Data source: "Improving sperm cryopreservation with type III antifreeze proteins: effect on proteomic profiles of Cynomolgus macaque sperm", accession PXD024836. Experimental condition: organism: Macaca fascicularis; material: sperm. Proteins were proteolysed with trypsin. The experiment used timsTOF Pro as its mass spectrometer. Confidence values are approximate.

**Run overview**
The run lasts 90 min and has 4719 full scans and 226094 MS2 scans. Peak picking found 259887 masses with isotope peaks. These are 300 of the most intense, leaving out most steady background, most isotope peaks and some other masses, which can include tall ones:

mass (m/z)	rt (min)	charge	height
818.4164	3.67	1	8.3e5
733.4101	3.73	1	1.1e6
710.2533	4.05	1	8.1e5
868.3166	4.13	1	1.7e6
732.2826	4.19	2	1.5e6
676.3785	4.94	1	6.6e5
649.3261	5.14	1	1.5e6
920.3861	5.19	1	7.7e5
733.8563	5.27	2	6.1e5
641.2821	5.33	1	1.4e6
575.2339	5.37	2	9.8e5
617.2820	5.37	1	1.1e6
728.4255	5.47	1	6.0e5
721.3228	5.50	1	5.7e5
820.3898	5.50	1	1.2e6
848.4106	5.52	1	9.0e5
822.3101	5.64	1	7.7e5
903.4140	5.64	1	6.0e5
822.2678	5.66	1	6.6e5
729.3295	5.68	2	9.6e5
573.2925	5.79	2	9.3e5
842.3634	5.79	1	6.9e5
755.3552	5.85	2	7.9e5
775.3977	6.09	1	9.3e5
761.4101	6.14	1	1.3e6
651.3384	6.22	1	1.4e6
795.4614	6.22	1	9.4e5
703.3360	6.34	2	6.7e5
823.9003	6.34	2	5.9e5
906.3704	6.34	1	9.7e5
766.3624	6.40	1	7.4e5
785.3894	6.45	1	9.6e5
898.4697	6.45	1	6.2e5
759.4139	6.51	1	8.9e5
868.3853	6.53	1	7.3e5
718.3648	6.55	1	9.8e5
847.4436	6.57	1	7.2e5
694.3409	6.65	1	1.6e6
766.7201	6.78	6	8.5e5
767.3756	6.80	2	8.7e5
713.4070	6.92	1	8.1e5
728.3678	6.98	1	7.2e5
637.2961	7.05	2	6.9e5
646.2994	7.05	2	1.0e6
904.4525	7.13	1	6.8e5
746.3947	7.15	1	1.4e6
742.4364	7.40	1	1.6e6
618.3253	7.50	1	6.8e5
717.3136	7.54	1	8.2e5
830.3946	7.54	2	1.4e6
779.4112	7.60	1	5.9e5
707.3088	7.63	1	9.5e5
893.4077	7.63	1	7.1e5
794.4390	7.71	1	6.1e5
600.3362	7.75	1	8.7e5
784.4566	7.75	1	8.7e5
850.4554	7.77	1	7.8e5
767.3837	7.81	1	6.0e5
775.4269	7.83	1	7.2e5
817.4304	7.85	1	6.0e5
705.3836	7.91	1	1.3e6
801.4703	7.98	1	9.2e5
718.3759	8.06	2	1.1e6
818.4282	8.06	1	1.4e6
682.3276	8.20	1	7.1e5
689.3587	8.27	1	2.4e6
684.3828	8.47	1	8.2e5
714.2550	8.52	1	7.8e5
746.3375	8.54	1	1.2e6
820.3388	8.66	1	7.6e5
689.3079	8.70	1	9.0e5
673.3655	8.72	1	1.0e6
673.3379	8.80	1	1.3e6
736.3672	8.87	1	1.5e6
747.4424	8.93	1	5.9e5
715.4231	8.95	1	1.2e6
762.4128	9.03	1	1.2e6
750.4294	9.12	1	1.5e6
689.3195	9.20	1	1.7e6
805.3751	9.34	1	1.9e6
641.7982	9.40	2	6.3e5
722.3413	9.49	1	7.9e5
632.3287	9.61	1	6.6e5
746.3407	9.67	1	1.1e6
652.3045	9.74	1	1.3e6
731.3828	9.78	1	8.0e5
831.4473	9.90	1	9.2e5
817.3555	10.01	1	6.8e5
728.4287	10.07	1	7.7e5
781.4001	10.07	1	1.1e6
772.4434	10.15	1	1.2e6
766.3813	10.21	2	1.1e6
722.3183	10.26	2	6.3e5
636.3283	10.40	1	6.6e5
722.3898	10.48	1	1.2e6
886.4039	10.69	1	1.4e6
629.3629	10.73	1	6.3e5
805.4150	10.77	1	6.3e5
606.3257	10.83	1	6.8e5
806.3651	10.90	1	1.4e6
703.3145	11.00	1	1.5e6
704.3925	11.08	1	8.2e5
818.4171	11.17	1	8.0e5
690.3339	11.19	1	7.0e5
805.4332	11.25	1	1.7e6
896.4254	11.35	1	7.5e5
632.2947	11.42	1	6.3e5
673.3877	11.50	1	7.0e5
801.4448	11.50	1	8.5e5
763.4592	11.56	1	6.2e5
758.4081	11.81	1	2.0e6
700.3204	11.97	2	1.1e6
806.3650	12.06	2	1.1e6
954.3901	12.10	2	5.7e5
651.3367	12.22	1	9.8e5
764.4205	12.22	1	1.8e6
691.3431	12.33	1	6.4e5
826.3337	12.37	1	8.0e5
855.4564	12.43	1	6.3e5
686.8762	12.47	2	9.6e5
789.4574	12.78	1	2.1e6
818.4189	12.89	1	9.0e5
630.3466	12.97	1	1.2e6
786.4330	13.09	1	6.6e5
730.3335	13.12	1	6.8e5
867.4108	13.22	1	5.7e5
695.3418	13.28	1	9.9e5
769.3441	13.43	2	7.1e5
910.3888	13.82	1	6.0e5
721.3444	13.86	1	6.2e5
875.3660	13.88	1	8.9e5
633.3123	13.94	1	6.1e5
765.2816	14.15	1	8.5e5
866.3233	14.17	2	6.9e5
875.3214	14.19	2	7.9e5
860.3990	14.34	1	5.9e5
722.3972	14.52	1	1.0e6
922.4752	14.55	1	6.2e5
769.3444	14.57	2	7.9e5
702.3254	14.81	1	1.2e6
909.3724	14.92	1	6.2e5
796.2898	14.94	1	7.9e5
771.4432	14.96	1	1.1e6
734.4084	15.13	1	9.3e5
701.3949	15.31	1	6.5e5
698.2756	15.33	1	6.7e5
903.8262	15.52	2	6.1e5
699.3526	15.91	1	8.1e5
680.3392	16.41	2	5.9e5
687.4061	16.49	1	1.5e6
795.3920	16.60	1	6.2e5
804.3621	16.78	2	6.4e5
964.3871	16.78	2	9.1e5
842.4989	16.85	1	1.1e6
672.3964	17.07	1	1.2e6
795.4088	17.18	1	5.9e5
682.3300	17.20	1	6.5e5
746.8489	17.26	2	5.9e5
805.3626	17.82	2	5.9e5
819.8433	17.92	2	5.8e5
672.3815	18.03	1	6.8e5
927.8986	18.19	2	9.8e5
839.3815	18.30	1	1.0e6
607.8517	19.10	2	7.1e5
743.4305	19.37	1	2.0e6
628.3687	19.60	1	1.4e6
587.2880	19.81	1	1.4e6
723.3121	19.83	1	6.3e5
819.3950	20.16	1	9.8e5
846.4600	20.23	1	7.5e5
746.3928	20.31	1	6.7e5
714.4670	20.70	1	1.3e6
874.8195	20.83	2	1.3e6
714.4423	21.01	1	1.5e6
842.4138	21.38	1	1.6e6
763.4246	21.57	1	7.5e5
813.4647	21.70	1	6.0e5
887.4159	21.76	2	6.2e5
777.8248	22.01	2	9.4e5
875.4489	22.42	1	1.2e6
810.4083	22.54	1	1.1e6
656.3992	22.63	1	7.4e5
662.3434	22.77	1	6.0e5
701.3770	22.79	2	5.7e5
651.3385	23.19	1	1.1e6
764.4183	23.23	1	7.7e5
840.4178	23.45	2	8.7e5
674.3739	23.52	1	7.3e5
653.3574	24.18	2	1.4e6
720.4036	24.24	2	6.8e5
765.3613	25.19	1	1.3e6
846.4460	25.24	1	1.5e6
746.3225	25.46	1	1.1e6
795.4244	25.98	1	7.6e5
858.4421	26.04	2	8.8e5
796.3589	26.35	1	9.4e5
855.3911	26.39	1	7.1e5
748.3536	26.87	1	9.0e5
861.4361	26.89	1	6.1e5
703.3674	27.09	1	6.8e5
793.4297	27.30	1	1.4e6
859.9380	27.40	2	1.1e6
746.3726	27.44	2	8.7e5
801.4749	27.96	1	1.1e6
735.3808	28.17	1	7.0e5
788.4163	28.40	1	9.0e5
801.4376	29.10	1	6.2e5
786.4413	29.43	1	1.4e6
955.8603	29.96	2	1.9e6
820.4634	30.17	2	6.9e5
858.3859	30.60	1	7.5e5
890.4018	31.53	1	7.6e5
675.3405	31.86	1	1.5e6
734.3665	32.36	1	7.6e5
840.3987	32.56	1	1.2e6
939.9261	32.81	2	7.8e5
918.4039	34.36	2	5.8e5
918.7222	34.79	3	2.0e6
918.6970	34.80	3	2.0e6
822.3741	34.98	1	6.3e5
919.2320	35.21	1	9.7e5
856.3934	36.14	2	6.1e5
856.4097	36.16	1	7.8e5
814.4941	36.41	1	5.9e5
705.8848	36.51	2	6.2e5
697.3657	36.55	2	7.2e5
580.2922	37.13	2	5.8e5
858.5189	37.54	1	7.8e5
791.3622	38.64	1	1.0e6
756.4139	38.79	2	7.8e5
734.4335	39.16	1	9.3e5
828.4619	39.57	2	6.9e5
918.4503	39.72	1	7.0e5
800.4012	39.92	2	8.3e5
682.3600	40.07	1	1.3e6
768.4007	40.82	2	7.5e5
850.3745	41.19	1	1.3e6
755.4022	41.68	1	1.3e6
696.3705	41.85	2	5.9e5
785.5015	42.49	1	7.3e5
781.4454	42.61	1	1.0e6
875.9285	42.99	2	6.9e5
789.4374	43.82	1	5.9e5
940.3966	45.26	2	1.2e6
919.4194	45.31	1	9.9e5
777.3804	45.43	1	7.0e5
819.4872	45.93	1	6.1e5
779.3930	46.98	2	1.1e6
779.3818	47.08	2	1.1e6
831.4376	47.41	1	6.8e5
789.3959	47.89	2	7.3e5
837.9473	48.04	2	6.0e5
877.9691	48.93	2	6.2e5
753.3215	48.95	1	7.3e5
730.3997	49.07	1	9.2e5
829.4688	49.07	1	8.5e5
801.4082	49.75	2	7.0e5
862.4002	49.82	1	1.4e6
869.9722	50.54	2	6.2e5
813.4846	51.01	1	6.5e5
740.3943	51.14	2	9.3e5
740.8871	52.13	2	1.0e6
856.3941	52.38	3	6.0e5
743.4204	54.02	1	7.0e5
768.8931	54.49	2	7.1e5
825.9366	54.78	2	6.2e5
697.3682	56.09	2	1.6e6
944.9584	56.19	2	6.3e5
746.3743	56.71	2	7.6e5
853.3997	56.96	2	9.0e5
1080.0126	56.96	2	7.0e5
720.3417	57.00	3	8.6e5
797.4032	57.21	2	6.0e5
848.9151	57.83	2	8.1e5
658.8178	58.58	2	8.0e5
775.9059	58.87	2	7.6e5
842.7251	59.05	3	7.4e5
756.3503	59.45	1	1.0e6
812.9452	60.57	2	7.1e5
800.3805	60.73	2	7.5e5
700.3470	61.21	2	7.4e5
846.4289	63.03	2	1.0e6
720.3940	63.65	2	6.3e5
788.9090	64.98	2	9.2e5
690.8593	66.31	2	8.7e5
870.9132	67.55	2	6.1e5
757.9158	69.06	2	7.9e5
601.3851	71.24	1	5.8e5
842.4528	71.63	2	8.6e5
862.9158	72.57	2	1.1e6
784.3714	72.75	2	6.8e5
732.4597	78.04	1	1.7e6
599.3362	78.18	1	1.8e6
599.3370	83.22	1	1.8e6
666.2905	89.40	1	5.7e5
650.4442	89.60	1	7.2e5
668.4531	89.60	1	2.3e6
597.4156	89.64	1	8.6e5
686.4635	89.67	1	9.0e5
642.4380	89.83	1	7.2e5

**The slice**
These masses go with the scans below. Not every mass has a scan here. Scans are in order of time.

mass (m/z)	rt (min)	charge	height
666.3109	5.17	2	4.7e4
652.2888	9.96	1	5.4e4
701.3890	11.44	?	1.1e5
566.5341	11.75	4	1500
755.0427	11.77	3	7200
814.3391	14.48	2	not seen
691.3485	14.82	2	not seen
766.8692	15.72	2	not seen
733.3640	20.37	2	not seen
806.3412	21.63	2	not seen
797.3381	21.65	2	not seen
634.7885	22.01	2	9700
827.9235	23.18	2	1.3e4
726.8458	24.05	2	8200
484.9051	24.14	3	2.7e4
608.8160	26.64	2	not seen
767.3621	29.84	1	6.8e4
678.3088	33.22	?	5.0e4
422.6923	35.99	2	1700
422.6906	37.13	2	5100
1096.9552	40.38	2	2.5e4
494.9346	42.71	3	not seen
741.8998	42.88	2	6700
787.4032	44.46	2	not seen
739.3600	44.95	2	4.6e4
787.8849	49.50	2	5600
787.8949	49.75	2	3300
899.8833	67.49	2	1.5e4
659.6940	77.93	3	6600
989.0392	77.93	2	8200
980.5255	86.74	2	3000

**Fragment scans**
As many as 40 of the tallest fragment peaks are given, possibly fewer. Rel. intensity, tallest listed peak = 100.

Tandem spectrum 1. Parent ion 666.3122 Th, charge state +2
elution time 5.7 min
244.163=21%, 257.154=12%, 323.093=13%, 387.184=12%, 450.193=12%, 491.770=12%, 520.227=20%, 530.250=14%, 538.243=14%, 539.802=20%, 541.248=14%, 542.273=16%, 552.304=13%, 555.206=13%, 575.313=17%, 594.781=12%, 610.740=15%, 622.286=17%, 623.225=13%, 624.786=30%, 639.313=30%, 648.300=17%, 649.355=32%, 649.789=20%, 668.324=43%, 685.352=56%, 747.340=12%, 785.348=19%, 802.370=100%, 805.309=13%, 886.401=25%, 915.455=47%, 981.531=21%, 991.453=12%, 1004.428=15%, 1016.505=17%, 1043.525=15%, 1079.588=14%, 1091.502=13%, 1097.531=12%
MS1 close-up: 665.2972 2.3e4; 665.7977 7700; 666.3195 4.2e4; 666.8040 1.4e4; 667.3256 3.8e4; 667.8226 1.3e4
Possible sequences:
#1 SSNQIYETHPR | probable, 90%
Interpreted peaks:
639.313 y5+
802.370 y6+ +Y
915.455 y7+ +I
530.250 b5+
622.286 y5-NH3+
785.348 y6-NH3+

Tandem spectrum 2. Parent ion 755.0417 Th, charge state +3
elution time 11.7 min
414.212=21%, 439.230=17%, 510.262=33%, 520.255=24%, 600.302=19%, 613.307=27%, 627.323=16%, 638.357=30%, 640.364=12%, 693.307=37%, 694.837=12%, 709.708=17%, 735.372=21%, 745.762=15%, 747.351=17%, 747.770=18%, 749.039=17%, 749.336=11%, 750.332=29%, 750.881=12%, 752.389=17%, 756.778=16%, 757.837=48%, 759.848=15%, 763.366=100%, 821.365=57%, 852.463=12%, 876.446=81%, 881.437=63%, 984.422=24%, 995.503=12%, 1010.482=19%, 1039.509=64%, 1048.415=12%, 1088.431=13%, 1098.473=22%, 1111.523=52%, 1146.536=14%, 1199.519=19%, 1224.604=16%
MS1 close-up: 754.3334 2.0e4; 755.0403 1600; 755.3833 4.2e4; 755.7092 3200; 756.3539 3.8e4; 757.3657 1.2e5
Possible sequences:
#1 GRPTTSYIYITEENKPHEK | secure, 99%
Interpreted peaks:
510.262 y4+
638.357 y5+ +K
752.389 y6+ +N
881.437 y7+ +E
1010.482 y8+ +E
1111.523 y9+ +T
1224.604 y10+ +I
750.881 y12++ +IY
600.302 b6+
763.366 b7+ +Y
876.446 b8+ +I
1039.509 b9+ +Y
520.255 b9++
627.323 b11++ +IT
735.372 y6-NH3+
747.351 b13-H2O++
749.039 prec-H2O+++

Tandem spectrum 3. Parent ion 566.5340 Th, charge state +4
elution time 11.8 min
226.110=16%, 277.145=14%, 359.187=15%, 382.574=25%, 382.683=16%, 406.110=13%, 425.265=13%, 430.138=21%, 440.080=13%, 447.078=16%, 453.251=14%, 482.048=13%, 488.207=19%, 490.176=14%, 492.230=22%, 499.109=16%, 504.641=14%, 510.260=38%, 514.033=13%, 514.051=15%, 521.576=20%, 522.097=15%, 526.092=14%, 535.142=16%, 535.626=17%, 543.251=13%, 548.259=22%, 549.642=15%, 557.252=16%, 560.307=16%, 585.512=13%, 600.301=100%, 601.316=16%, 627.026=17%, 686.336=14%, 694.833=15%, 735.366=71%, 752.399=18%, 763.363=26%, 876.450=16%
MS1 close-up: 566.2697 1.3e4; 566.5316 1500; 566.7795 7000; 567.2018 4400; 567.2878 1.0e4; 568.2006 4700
Same neutral mass as scan 2, at another charge and at about the same time. The peaks in common include scan 2's b6+, b7+, b8+, y4+ and y6+.
Possible sequences:
#1 GRPTTSYIYITEENKPHEK | probable, 90%
Interpreted peaks:
510.260 y4+
752.399 y6+ +NK
600.301 b6+
763.363 b7+ +Y
876.450 b8+ +I
735.366 y6-NH3+

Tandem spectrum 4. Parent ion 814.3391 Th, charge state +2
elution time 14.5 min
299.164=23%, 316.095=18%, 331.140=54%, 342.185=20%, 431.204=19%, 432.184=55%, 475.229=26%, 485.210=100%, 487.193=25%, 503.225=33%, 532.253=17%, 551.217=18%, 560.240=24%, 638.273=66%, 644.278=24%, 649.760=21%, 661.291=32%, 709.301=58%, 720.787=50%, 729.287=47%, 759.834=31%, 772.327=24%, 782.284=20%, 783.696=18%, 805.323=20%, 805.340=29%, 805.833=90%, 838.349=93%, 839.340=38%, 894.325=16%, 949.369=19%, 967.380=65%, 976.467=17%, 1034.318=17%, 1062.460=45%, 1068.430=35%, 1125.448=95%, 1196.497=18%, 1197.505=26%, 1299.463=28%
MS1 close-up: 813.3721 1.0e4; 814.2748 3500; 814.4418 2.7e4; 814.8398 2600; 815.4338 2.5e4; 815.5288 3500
Possible sequences:
#1 GIC[+57.0215]TAGTEEAC[+57.0215]M[+15.9949]VGR | secure, 99%
Interpreted peaks:
638.273 y5+
709.301 y6+ +A
838.349 y7+ +E
967.380 y8+ +E
1068.430 y9+ +T
1125.448 y10+ +G
1196.497 y11+ +A
729.287 y13++ +C[+57.0215]T
331.140 b3+ +GIC[+57.0215]
432.184 b4+ +T
503.225 b5+ +A
560.240 b6+ +G
661.291 b7+ +T
949.369 y8-H2O+
720.787 y13-NH3++
485.210 b5-H2O+
772.327 b8-H2O+
475.229 a5+
532.253 a6+
805.340 prec-H2O++
805.833 prec-NH3++
1197.505 y11+ isotope

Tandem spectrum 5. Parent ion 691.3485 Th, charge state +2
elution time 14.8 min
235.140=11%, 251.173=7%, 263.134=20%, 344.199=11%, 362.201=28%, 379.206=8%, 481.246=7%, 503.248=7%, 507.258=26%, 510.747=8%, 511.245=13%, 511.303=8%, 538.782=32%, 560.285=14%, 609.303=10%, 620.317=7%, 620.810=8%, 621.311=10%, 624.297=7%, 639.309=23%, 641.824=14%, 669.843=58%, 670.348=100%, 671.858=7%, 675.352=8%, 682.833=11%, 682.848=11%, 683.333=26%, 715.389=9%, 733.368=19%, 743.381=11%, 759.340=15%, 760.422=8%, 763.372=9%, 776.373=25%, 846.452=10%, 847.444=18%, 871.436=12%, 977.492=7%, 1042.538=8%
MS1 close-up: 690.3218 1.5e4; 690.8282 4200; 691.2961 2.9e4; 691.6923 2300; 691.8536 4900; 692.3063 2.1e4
Possible sequences:
#1 VYVMERLSAEGK | favoured, 70%
Interpreted peaks:
760.422 y7+
510.747 y9++ +ME
560.285 y10++ +V
263.134 b2+ +VY
362.201 b3+ +V
235.140 a2+
682.833 prec-NH3++

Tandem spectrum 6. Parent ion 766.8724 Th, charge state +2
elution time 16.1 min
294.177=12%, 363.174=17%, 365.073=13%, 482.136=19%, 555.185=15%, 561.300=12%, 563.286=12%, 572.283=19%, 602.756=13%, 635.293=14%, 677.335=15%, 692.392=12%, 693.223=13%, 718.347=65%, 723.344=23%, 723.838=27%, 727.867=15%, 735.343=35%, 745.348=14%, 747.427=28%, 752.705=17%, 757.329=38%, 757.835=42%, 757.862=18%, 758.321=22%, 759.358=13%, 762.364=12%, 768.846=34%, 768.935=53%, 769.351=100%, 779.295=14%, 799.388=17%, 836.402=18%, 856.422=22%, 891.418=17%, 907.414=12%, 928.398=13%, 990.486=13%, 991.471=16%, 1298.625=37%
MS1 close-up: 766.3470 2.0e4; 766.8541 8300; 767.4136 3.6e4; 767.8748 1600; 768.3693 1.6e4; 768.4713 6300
Possible sequences:
#1 PHQGSGLGPGTYSFK | probable, 85%
Interpreted peaks:
294.177 y2+ +FK
799.388 y7+
856.422 y8+ +G
1298.625 y13+
718.347 y14++ +H
363.174 b3+ +PHQ
677.335 b7+
757.862 prec-H2O++

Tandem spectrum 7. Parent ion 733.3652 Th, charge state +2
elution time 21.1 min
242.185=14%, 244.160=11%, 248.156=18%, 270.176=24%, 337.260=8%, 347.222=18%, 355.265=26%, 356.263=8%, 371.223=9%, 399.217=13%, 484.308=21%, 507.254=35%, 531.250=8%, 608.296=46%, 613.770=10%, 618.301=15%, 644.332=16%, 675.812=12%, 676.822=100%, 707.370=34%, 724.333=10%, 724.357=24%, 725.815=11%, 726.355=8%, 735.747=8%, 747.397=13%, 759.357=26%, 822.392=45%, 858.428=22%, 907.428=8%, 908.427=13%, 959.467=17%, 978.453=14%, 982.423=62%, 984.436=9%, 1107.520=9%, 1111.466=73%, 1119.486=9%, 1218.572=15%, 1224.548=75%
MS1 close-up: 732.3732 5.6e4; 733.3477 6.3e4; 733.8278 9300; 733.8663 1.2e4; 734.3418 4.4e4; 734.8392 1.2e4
Possible sequences:
#1 LKLEC[+57.0215]DVTC[+57.0215]VTK | secure, 99%
Interpreted peaks:
248.156 y2+ +TK
347.222 y3+ +V
507.254 y4+ +C[+57.0215]
608.296 y5+ +T
707.370 y6+ +V
822.392 y7+ +D
982.423 y8+ +C[+57.0215]
1111.466 y9+ +E
1224.548 y10+ +L
676.822 y11++ +K
242.185 b2+ +LK
355.265 b3+ +L
484.308 b4+ +E
644.332 b5+ +C[+57.0215]
759.357 b6+ +D
858.428 b7+ +V
959.467 b8+ +T
1218.572 b10+ +C[+57.0215]V
337.260 b3-H2O+
724.357 prec-H2O++
371.223 internal KLE
531.250 internal KLEC[+57.0215]

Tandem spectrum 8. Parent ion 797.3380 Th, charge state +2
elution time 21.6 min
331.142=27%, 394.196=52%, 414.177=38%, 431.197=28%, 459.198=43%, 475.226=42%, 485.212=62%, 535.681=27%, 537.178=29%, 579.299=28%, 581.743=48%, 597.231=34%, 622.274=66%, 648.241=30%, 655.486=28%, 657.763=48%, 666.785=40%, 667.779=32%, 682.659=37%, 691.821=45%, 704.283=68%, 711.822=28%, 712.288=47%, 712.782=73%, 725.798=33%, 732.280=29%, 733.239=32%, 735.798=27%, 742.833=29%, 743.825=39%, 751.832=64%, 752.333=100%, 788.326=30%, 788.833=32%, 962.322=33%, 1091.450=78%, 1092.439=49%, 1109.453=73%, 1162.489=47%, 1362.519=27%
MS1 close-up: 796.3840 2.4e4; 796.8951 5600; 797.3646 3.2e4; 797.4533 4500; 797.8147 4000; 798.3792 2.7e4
Possible sequences:
#1 GIC[+57.0215]TAGT[-18.0106]EEAC[+57.0215]MVGR | outside chance, 20%
#2 GIC[+57.0215]TAGTE[-18.0106]EAC[+57.0215]MVGR | outside chance, 10%
#3 GIC[+57.0215]TAGTEE[-18.0106]AC[+57.0215]MVGR | outside chance, 10%
Interpreted peaks for the first candidate:
622.274 y5+
1091.450 y10+
1162.489 y11+ +A
581.743 y11++
712.288 y13++ +C[+57.0215]T
331.142 b3+ +GIC[+57.0215]
1362.519 b13+
414.177 b4-H2O+
485.212 b5-H2O+
788.326 prec-H2O++
788.833 prec-NH3++

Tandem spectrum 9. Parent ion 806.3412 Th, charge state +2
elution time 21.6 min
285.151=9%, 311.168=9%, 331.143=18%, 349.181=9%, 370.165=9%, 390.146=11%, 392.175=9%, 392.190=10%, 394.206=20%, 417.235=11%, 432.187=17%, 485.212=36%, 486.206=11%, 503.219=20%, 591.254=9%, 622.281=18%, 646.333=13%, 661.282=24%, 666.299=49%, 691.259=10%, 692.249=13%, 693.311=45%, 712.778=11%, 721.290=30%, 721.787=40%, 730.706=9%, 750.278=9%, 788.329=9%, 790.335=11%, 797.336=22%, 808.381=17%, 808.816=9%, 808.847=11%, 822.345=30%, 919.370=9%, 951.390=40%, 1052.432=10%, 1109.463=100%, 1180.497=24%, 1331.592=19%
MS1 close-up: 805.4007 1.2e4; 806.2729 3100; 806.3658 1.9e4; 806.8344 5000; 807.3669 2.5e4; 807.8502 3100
Compared with scan 4, this peptide measures about 16.00 Da lighter. Recurring here: scan 4's b3+, b4+, b5+ and b7+. Moved by the same mass: scan 4's y5+ to 622.281, y6+ to 693.311, y7+ to 822.345, y8+ to 951.390, y9+ to 1052.432.
Possible sequences:
#1 GIC[+57.0215]TAGTEEAC[+57.0215]MVGR | secure, 99%
Interpreted peaks:
622.281 y5+
693.311 y6+ +A
822.345 y7+ +E
951.390 y8+ +E
1052.432 y9+ +T
1109.463 y10+ +G
1180.497 y11+ +A
721.290 y13++ +C[+57.0215]T
331.143 b3+ +GIC[+57.0215]
432.187 b4+ +T
503.219 b5+ +A
661.282 b7+ +GT
790.335 b8+ +E
919.370 b9+ +E
712.778 y13-NH3++
485.212 b5-H2O+
797.336 prec-H2O++
721.787 y13++ isotope

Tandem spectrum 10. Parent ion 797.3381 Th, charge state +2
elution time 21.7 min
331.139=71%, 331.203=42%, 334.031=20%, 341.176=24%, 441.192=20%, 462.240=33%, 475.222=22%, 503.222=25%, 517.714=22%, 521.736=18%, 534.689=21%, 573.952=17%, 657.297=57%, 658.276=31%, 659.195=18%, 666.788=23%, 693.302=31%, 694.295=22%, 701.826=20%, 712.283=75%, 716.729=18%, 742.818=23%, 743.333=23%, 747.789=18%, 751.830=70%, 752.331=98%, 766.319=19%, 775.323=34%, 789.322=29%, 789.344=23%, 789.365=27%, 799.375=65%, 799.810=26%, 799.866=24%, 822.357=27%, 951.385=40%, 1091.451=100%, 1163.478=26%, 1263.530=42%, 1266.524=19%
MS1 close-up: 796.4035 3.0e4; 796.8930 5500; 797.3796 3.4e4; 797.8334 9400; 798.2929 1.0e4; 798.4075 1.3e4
Relative to scan 9, the neutral mass is about 18.01 Da lighter. Shared peaks include scan 9's b3+, b5+, y6+, y7+ and y8+. Moved by the same mass, divided by the ion's charge: that scan's y10+ to 1091.451, y13++ to 712.283.
Possible sequences:
#1 GIC[+57.0215]TAGT[-18.0106]EEAC[+57.0215]MVGR | probable, 85%
Interpreted peaks:
331.203 y3+ +VGR
462.240 y4+ +M
693.302 y6+ +AC[+57.0215]
822.357 y7+ +E
951.385 y8+ +E
517.714 y9++ +T[-18.0106]
1091.451 y10+ +G
1263.530 y12+ +TA
712.283 y13++ +C[+57.0215]
331.139 b3+ +GIC[+57.0215]
503.222 b5+ +TA

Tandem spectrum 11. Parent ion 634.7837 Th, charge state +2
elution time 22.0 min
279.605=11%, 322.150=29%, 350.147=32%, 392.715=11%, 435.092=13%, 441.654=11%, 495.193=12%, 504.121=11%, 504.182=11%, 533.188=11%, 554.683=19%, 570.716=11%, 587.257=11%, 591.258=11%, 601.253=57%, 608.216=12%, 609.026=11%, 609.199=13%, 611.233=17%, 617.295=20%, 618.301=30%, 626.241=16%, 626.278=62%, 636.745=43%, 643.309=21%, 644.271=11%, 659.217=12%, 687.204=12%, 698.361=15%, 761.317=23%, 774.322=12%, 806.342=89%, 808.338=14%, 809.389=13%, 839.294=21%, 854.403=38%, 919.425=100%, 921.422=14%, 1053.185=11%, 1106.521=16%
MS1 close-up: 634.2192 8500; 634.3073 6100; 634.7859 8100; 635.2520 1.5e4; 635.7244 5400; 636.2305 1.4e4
Possible sequences:
#1 YWLSQEEADK | probable, 90%
Interpreted peaks:
591.258 y5+
806.342 y7+ +SQ
919.425 y8+ +L
350.147 b2+ +YW
322.150 a2+
626.278 prec-NH3++

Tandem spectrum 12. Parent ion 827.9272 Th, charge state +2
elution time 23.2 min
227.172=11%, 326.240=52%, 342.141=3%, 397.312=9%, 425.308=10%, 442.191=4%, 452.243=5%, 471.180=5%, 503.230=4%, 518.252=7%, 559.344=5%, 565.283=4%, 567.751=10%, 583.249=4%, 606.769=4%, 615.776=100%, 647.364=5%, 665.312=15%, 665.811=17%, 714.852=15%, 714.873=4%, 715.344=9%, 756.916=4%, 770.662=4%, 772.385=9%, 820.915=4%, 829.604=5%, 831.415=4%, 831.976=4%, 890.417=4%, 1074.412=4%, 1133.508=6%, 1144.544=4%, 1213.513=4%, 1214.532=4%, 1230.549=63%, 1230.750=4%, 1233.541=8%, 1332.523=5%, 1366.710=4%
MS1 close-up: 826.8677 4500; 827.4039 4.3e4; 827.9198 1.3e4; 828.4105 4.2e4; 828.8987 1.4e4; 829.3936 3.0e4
Possible sequences:
#1 LLVVPENEDKVEDR | probable, 90%
Interpreted peaks:
518.252 y4+
890.417 y7+ +EDK
1133.508 y9+ +EN
1230.549 y10+ +P
615.776 y10++
665.312 y11++ +V
714.852 y12++ +V
227.172 b2+ +LL
326.240 b3+ +V
425.308 b4+ +V
1213.513 y10-NH3+
606.769 y10-H2O++
397.312 a4+
665.811 y11++ isotope

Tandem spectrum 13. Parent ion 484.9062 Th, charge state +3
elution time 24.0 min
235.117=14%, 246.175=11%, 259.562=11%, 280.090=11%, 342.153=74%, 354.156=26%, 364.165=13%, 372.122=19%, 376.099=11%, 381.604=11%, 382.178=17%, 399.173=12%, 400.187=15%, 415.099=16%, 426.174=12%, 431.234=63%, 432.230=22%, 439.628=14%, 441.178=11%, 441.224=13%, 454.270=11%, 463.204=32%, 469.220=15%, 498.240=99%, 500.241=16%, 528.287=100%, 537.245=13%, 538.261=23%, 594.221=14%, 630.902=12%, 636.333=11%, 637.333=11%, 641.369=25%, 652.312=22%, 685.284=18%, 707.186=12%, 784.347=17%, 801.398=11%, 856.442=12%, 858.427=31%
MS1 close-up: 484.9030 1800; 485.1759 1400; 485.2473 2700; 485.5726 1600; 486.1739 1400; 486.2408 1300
Possible sequences:
#1 GHFVGPGC[+57.0215]LPHFK | secure, 99%
Interpreted peaks:
431.234 y3+ +HFK
528.287 y4+ +P
641.369 y5+ +L
801.398 y6+ +C[+57.0215]
858.427 y7+ +G
342.153 b3+ +GHF
441.224 b4+ +V
498.240 b5+ +G
652.312 b7+ +PG
235.117 internal PH

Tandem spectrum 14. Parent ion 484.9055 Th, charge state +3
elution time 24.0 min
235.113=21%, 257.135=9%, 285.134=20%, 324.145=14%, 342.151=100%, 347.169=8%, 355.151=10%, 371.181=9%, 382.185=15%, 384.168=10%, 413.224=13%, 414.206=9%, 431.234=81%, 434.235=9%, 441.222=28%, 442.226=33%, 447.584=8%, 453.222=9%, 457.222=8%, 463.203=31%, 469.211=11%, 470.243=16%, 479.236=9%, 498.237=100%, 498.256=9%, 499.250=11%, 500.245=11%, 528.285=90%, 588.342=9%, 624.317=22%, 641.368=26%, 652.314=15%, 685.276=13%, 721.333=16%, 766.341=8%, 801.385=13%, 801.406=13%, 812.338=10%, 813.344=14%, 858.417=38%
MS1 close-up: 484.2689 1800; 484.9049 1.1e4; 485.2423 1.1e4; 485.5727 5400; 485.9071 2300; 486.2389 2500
The same precursor as scan 13 and at about the same time. Recurring here: that scan's b3+, b4+, b5+, b7+, y3+, y4+, y5+ and y7+.
Possible sequences:
#1 GHFVGPGC[+57.0215]LPHFK | secure, 99%
Interpreted peaks:
431.234 y3+ +HFK
528.285 y4+ +P
641.368 y5+ +L
858.417 y7+ +GC[+57.0215]
342.151 b3+ +GHF
441.222 b4+ +V
498.237 b5+ +G
652.314 b7+ +PG
812.338 b8+ +C[+57.0215]
413.224 y3-H2O+
414.206 y3-NH3+
470.243 a5+
624.317 a7+

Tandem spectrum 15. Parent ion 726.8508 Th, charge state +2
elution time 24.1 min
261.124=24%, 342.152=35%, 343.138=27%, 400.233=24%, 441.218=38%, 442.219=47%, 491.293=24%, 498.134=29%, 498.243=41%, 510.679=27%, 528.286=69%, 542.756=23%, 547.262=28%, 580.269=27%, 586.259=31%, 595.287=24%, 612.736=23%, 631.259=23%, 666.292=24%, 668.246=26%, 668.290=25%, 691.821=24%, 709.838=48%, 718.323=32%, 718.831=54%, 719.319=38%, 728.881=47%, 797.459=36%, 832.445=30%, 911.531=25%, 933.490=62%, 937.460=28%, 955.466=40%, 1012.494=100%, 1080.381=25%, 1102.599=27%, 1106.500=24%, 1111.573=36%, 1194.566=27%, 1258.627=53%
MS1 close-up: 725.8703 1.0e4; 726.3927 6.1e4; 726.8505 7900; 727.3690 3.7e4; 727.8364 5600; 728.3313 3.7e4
Same neutral mass as scan 14, in a different charge state and at about the same time. Shared peaks include that scan's b3+, b4+, b5+ and y4+.
Possible sequences:
#1 GHFVGPGC[+57.0215]LPHFK | secure, 99%
Interpreted peaks:
528.286 y4+
955.466 y8+
1012.494 y9+ +G
1111.573 y10+ +V
1258.627 y11+ +F
342.152 b3+ +GHF
441.218 b4+ +V
498.243 b5+ +G
595.287 b6+ +P
580.269 b11++

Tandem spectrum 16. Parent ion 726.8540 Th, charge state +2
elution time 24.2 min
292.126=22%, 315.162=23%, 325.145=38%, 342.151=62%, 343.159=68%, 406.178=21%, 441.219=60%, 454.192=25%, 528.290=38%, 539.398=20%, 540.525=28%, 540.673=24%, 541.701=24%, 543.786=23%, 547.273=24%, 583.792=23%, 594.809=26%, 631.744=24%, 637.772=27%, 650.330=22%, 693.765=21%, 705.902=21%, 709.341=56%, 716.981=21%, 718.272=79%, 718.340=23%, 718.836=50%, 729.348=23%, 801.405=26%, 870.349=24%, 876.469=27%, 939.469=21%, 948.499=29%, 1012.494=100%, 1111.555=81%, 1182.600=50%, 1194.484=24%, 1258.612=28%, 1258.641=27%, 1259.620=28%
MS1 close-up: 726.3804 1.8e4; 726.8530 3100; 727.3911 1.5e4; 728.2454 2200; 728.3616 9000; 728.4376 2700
Same neutral mass as scan 14, at another charge and at about the same time. Recurring here: that scan's b3+, b4+ and y4+.
Possible sequences:
#1 GHFVGPGC[+57.0215]LPHFK | favoured, 80%
Interpreted peaks:
528.290 y4+
801.405 y6+ +C[+57.0215]L
1012.494 y9+ +GPG
1111.555 y10+ +V
1258.641 y11+ +F
342.151 b3+ +GHF
441.219 b4+ +V
718.340 prec-NH3++

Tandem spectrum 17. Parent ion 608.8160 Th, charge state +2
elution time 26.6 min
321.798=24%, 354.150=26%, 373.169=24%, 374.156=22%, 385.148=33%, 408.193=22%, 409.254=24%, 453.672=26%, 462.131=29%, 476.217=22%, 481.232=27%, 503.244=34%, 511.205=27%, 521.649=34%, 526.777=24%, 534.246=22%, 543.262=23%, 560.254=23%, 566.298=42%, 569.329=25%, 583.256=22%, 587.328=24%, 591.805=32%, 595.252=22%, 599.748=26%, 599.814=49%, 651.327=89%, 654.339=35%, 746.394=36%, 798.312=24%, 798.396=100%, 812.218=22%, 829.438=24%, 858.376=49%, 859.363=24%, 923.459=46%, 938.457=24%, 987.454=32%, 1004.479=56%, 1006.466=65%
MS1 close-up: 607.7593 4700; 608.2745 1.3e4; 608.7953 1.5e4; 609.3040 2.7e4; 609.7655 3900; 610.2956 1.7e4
Possible sequences:
#1 LVS[-18.0106]HFVEEFK | uncertain, 40%
Interpreted peaks:
651.327 y5+
798.396 y6+ +F
1004.479 y8+ +S[-18.0106]H
566.298 b5+
923.459 b8+ +VEE
534.246 y4-H2O+
987.454 y8-NH3+
543.262 y9-H2O++
599.814 prec-H2O++
354.150 internal S[-18.0106]HF

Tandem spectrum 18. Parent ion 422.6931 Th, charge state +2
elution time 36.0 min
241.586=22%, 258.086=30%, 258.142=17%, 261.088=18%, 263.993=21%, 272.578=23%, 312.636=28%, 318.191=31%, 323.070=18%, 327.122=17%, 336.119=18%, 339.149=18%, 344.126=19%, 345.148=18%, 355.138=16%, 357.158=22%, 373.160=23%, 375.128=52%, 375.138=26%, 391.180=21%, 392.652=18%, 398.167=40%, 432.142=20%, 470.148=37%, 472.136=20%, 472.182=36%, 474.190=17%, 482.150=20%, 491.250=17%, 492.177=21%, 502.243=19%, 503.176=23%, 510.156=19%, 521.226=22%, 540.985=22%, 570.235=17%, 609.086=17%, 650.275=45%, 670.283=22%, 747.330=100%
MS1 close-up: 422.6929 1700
Possible sequences:
#1 PPC[+57.0215]VDEK | probable, 90%
Interpreted peaks:
391.180 y3+ +DEK
650.275 y5+ +C[+57.0215]V
747.330 y6+ +P
355.138 b3+ +PPC[+57.0215]
258.142 y2-H2O+

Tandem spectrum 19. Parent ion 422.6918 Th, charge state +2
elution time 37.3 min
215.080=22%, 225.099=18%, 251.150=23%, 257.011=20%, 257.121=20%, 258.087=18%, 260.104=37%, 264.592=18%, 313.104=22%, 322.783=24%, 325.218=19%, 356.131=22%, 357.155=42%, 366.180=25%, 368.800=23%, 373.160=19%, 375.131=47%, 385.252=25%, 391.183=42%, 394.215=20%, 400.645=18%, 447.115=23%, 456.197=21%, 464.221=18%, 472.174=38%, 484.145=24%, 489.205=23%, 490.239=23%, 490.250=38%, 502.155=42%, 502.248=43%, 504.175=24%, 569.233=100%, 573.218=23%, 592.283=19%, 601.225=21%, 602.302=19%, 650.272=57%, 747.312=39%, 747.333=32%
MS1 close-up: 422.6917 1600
Same precursor as scan 18. Shared peaks include that scan's y3+, y5+ and y6+.
Possible sequences:
#1 PPC[+57.0215]VDEK | secure, 98%
Interpreted peaks:
391.183 y3+ +DEK
490.250 y4+ +V
650.272 y5+ +C[+57.0215]
747.333 y6+ +P
569.233 b5+
357.155 internal PC[+57.0215]V
375.131 internal C[+57.0215]VD
504.175 internal C[+57.0215]VDE
601.225 internal PC[+57.0215]VDE

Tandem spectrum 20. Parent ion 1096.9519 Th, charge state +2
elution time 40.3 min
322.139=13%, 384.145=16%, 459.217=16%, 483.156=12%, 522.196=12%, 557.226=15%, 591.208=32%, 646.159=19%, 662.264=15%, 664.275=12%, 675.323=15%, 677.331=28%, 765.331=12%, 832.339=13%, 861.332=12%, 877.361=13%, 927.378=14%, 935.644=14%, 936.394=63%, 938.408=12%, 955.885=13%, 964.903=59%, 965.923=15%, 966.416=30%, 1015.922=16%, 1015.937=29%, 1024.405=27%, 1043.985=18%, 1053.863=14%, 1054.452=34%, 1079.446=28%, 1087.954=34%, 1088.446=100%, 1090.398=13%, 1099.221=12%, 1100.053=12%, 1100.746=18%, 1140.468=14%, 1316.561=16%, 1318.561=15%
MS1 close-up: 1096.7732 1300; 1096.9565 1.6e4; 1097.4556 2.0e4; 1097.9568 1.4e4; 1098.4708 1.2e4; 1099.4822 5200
Possible sequences:
#1 YTGPGDATNFDSYEEEEIR | probable, 90%
Interpreted peaks:
675.323 y5+
1054.452 y8+ +SYE
1316.561 y10+ +FD
936.394 y16++
964.903 y17++ +G
322.139 b3+ +YTG
662.264 b7+
877.361 b9+ +TN
927.378 y16-H2O++
955.885 y17-H2O++
1087.954 prec-H2O++
1088.446 prec-NH3++

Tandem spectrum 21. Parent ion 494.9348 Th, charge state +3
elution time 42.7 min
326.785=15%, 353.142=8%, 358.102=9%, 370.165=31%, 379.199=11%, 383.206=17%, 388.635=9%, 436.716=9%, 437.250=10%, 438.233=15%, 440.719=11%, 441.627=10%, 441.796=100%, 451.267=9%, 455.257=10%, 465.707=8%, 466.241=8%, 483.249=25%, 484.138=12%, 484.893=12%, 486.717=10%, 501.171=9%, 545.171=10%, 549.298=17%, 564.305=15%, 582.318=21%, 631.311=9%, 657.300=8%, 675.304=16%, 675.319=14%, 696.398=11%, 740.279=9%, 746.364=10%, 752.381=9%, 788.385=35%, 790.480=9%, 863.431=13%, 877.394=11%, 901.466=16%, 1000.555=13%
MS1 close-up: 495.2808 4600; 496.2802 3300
Possible sequences:
#1 PGTNIVILEYAHR | probable, 90%
Interpreted peaks:
383.206 y3+ +AHR
675.319 y5+ +EY
788.385 y6+ +L
901.466 y7+ +I
1000.555 y8+ +V
370.165 b4+
483.249 b5+ +I
582.318 b6+ +V
657.300 y5-H2O+
353.142 b4-NH3+
564.305 b6-H2O+
790.480 b8-H2O+
455.257 a5+

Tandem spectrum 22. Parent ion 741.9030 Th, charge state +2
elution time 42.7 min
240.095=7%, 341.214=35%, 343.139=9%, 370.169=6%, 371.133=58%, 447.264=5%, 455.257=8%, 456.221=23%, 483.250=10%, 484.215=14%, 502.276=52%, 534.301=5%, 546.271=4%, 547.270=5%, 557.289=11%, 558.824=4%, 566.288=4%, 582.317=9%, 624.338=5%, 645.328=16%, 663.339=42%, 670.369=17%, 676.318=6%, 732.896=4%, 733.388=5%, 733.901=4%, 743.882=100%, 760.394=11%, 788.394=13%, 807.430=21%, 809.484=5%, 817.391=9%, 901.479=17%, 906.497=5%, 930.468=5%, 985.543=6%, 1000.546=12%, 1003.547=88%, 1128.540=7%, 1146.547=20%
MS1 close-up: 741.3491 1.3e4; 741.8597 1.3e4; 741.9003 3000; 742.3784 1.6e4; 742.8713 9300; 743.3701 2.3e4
Same neutral mass as scan 21, at another charge and at about the same time. The peaks in common include scan 21's b4+, b5+, b6+, y6+, y7+ and y8+.
Possible sequences:
#1 PGTNIVILEYAHR | probable, 85%
Interpreted peaks:
546.271 y4+
788.394 y6+ +LE
901.479 y7+ +I
1000.546 y8+ +V
370.169 b4+
483.250 b5+ +I
582.317 b6+ +V
455.257 a5+
732.896 prec-H2O++
733.388 prec-NH3++

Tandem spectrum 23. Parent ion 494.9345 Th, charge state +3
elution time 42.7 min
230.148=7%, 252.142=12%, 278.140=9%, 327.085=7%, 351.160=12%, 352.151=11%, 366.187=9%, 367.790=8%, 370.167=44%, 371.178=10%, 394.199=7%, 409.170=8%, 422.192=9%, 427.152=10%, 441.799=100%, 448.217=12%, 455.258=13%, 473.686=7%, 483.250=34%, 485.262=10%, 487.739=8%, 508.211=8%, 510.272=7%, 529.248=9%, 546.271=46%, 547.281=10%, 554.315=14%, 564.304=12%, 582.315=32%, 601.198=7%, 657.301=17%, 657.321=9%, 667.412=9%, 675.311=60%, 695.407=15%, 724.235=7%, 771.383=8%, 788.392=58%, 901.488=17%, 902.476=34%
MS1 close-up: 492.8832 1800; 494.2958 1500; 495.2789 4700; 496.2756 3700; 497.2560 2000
The same precursor as scan 21 and at about the same time. Recurring here: scan 21's b4+, b5+, b6+, y5+ and y6+.
Possible sequences:
#1 PGTNIVILEYAHR | secure, 99%
Interpreted peaks:
546.271 y4+
675.311 y5+ +E
788.392 y6+ +L
901.488 y7+ +I
370.167 b4+
483.250 b5+ +I
582.315 b6+ +V
695.407 b7+ +I
366.187 y3-NH3+
529.248 y4-NH3+
657.301 y5-H2O+
352.151 b4-H2O+
564.304 b6-H2O+
455.258 a5+

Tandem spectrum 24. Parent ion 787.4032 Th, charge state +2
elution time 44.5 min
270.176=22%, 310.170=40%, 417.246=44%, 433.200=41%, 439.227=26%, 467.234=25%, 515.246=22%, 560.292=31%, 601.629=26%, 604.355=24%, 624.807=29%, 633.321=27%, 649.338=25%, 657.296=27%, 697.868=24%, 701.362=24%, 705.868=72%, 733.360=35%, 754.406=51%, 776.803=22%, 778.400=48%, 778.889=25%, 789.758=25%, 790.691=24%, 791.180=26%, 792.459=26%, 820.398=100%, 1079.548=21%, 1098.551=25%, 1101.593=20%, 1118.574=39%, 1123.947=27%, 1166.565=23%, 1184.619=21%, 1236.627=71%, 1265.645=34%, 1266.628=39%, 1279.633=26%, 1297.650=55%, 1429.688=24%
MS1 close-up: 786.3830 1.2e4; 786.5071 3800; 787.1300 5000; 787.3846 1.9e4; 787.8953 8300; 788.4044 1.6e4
Possible sequences:
#1 YLNSWRPSLFYK | probable, 90%
Interpreted peaks:
310.170 y2+ +YK
754.406 y6+
1297.650 y10+
649.338 y10++
705.868 y11++ +L
820.398 b6+
439.227 y3-H2O+
1079.548 y8-NH3+
1166.565 y9-NH3+
1279.633 y10-H2O+
778.400 prec-H2O++
778.889 prec-NH3++

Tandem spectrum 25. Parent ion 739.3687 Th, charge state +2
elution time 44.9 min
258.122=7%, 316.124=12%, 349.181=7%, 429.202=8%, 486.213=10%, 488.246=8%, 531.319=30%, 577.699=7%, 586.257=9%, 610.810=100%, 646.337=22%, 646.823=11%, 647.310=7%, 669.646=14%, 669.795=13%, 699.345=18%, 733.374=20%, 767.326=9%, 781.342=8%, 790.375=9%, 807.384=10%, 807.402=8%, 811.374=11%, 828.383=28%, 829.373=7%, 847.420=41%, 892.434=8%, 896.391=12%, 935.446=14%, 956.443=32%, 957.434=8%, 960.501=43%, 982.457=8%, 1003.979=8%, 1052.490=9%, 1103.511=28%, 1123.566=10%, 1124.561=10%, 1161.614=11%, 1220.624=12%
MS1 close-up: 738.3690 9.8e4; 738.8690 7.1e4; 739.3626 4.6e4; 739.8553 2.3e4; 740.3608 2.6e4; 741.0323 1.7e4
Possible sequences:
#1 WAPYLNSN[+0.9840]GLVSR | secure, 98%
Interpreted peaks:
531.319 y5+
733.374 y7+ +SN[+0.9840]
847.420 y8+ +N
960.501 y9+ +L
1123.566 y10+ +Y
1220.624 y11+ +P
610.810 y11++
646.337 y12++ +A
258.122 b2+ +WA
488.246 internal PYLN
1124.561 y10+ isotope

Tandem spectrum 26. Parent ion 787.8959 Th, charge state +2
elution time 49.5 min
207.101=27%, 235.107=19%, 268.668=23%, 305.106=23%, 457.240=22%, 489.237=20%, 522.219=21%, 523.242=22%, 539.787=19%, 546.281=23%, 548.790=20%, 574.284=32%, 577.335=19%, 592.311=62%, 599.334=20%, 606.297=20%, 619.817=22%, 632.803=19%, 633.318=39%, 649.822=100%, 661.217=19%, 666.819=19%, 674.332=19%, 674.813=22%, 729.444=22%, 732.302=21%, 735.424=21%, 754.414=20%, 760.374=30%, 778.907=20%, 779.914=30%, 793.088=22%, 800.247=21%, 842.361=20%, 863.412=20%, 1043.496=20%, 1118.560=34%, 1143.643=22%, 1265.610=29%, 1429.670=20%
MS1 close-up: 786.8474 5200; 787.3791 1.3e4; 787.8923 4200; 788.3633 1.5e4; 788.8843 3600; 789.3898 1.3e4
Possible sequences:
#1 YLN[+0.9840]SWRPSLFYK | outside chance, 30%
Interpreted peaks:
457.240 y3+ +FYK
754.414 y6+ +PSL
548.790 y8++ +WR
592.311 y9++ +S
649.822 y10++ +N[+0.9840]
1118.560 b9+
1265.610 b10+ +F
633.318 b10++
539.787 y8-H2O++
778.907 prec-H2O++

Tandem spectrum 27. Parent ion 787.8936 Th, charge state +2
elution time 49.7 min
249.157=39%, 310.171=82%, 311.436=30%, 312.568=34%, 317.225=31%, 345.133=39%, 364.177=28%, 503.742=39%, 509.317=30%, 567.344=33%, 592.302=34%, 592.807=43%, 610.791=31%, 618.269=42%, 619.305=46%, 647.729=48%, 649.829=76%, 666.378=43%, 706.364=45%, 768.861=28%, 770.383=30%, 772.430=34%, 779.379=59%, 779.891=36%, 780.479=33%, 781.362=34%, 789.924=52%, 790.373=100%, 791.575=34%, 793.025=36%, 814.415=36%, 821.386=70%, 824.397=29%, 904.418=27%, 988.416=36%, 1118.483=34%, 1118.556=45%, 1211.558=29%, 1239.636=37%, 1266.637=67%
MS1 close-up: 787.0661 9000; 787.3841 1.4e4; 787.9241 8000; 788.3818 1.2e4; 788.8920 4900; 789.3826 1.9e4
Compared with scan 24, this peptide measures about 0.98 Da heavier. Recurring here: scan 24's y2+. Moved by the same mass, divided by the ion's charge: scan 24's b6+ to 821.386, y10++ to 649.829, y11++ to 706.364.
Possible sequences:
#1 YLN[+0.9840]SWRPSLFYK | favoured, 65%
Interpreted peaks:
310.171 y2+ +YK
592.302 y9++
649.829 y10++ +N[+0.9840]
706.364 y11++ +L
821.386 b6+
1118.556 b9+ +PSL
249.157 a2+
364.177 a3+
779.379 prec-NH3++
592.807 y9++ isotope

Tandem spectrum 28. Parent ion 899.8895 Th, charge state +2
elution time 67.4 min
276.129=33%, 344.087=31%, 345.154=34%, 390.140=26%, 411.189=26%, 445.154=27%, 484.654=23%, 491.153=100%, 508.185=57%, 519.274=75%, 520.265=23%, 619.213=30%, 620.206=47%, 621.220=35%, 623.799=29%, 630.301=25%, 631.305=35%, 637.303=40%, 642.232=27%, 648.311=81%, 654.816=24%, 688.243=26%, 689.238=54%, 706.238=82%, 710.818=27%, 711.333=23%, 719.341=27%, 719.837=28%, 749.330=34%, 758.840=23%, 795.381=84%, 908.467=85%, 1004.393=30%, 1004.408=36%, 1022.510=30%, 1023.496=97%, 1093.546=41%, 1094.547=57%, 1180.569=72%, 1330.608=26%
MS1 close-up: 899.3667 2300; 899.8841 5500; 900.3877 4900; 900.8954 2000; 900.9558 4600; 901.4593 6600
Possible sequences:
#1 C[+39.9949]AEFQSANLFEGSDLK | favoured, 70%
Interpreted peaks:
519.274 y5+
648.311 y6+ +E
795.381 y7+ +F
908.467 y8+ +L
1022.510 y9+ +N
1093.546 y10+ +A
1180.569 y11+ +S
654.816 y12++ +Q
344.087 b3+ +C[+39.9949]AE
491.153 b4+ +F
619.213 b5+ +Q
706.238 b6+ +S
1004.408 b9+ +ANL
630.301 y6-H2O+
719.341 y13-H2O++
719.837 y13-NH3++
688.243 b6-H2O+
276.129 internal FQ

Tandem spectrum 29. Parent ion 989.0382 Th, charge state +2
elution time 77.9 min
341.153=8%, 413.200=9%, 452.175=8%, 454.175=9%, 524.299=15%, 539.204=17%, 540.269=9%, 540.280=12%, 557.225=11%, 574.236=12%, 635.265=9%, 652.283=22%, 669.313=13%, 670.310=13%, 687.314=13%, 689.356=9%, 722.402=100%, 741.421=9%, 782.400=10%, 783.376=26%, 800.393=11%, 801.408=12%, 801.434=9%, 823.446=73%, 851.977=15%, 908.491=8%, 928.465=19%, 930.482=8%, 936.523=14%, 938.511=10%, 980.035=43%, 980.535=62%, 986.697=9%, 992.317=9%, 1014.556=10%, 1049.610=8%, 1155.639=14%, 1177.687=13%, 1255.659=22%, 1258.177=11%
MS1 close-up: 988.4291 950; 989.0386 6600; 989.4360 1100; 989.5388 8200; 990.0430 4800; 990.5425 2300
Possible sequences:
#1 QQTESLLQLLTPTYITK | probable, 90%
Interpreted peaks:
524.299 y4+
722.402 y6+ +PT
823.446 y7+ +T
936.523 y8+ +L
1049.610 y9+ +L
1177.687 y10+ +Q
574.236 b5+
687.314 b6+ +L
800.393 b7+ +L
928.465 b8+ +Q
1255.659 b11+ +LLT
851.977 y15-H2O++
557.225 b5-NH3+
669.313 b6-H2O+
670.310 b6-NH3+
782.400 b7-H2O+
783.376 b7-NH3+
980.035 prec-H2O++
980.535 prec-NH3++

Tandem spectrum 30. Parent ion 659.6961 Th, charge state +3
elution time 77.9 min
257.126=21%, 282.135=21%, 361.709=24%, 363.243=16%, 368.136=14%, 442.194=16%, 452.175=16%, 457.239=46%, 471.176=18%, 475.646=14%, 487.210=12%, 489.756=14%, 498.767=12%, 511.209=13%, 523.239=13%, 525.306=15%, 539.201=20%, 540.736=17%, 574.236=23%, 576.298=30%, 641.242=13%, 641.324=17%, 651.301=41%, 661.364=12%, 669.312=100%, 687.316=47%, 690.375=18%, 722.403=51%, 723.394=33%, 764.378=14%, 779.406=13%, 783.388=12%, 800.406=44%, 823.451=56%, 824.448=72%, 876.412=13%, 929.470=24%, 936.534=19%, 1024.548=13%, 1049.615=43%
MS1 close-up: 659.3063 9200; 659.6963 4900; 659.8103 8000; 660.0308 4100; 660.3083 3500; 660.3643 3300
Same neutral mass as scan 29, in a different charge state and at about the same time. The peaks in common include that scan's b5+, b6+, b7+, y6+, y7+, y8+ and y9+.
Possible sequences:
#1 QQTESLLQLLTPTYITK | secure, 99%
Interpreted peaks:
722.403 y6+
361.709 y6++
823.451 y7+ +T
936.534 y8+ +L
1049.615 y9+ +L
525.306 y9++
257.126 b2+ +QQ
487.210 b4+ +TE
574.236 b5+ +S
687.316 b6+ +L
800.406 b7+ +L
669.312 b6-H2O+
783.388 b7-NH3+
576.298 internal PTYIT

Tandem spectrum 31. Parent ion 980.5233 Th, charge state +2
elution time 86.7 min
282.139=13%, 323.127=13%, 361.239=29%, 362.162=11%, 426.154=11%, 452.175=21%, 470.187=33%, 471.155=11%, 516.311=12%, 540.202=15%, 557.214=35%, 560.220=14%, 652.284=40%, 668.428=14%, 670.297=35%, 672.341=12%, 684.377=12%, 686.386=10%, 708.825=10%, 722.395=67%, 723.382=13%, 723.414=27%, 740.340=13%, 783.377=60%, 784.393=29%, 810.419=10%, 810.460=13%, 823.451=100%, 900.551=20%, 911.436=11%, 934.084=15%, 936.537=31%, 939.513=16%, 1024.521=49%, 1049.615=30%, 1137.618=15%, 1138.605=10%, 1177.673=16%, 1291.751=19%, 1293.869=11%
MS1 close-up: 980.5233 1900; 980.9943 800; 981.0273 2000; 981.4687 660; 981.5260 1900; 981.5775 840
Against scan 29, this peptide measures about 17.03 Da lighter. Shared peaks include that scan's y6+, y7+, y8+, y9+ and y10+. Shifted by that mass: scan 29's b5+ to 557.214, b6+ to 670.297, b7+ to 783.377, b8+ to 911.436.
Possible sequences:
#1 [-17.0265]-QQTESLLQLLTPTYITK | secure, 99%
Interpreted peaks:
361.239 y3+ +ITK
722.395 y6+ +PTY
823.451 y7+ +T
936.537 y8+ +L
1049.615 y9+ +L
1177.673 y10+ +Q
810.460 y14++
470.187 b4+
557.214 b5+ +S
670.297 b6+ +L
783.377 b7+ +L
911.436 b8+ +Q
1024.521 b9+ +L
1137.618 b10+ +L
516.311 y9-H2O++
323.127 b3-H2O+
452.175 b4-H2O+
652.284 b6-H2O+

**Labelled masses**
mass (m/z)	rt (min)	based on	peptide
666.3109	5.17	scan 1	SSNQIYETHPR
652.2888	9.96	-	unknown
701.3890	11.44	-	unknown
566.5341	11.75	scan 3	GRPTTSYIYITEENKPHEK
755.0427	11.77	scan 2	GRPTTSYIYITEENKPHEK
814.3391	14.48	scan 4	GIC[+57.0215]TAGTEEAC[+57.0215]M[+15.9949]VGR
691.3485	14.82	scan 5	VYVMERLSAEGK (uncertain)
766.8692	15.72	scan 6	PHQGSGLGPGTYSFK
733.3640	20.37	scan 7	LKLEC[+57.0215]DVTC[+57.0215]VTK
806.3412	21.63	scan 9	GIC[+57.0215]TAGTEEAC[+57.0215]MVGR
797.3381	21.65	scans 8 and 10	GIC[+57.0215]TAGT[-18.0106]EEAC[+57.0215]MVGR
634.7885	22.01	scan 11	YWLSQEEADK
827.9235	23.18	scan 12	LLVVPENEDKVEDR
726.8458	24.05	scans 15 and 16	GHFVGPGC[+57.0215]LPHFK
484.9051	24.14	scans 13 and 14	GHFVGPGC[+57.0215]LPHFK
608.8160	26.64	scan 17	LVS[-18.0106]HFVEEFK (only a guess)
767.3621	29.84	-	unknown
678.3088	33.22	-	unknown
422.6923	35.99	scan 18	PPC[+57.0215]VDEK
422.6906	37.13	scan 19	PPC[+57.0215]VDEK
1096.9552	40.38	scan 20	YTGPGDATNFDSYEEEEIR
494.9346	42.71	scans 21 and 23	PGTNIVILEYAHR
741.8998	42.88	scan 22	PGTNIVILEYAHR
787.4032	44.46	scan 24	YLNSWRPSLFYK
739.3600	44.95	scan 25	WAPYLNSN[+0.9840]GLVSR
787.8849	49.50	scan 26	YLN[+0.9840]SWRPSLFYK (only a guess)
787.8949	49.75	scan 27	YLN[+0.9840]SWRPSLFYK (uncertain)
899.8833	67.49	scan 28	C[+39.9949]AEFQSANLFEGSDLK (uncertain)
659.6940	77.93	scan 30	QQTESLLQLLTPTYITK
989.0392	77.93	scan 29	QQTESLLQLLTPTYITK
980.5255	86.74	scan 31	[-17.0265]-QQTESLLQLLTPTYITK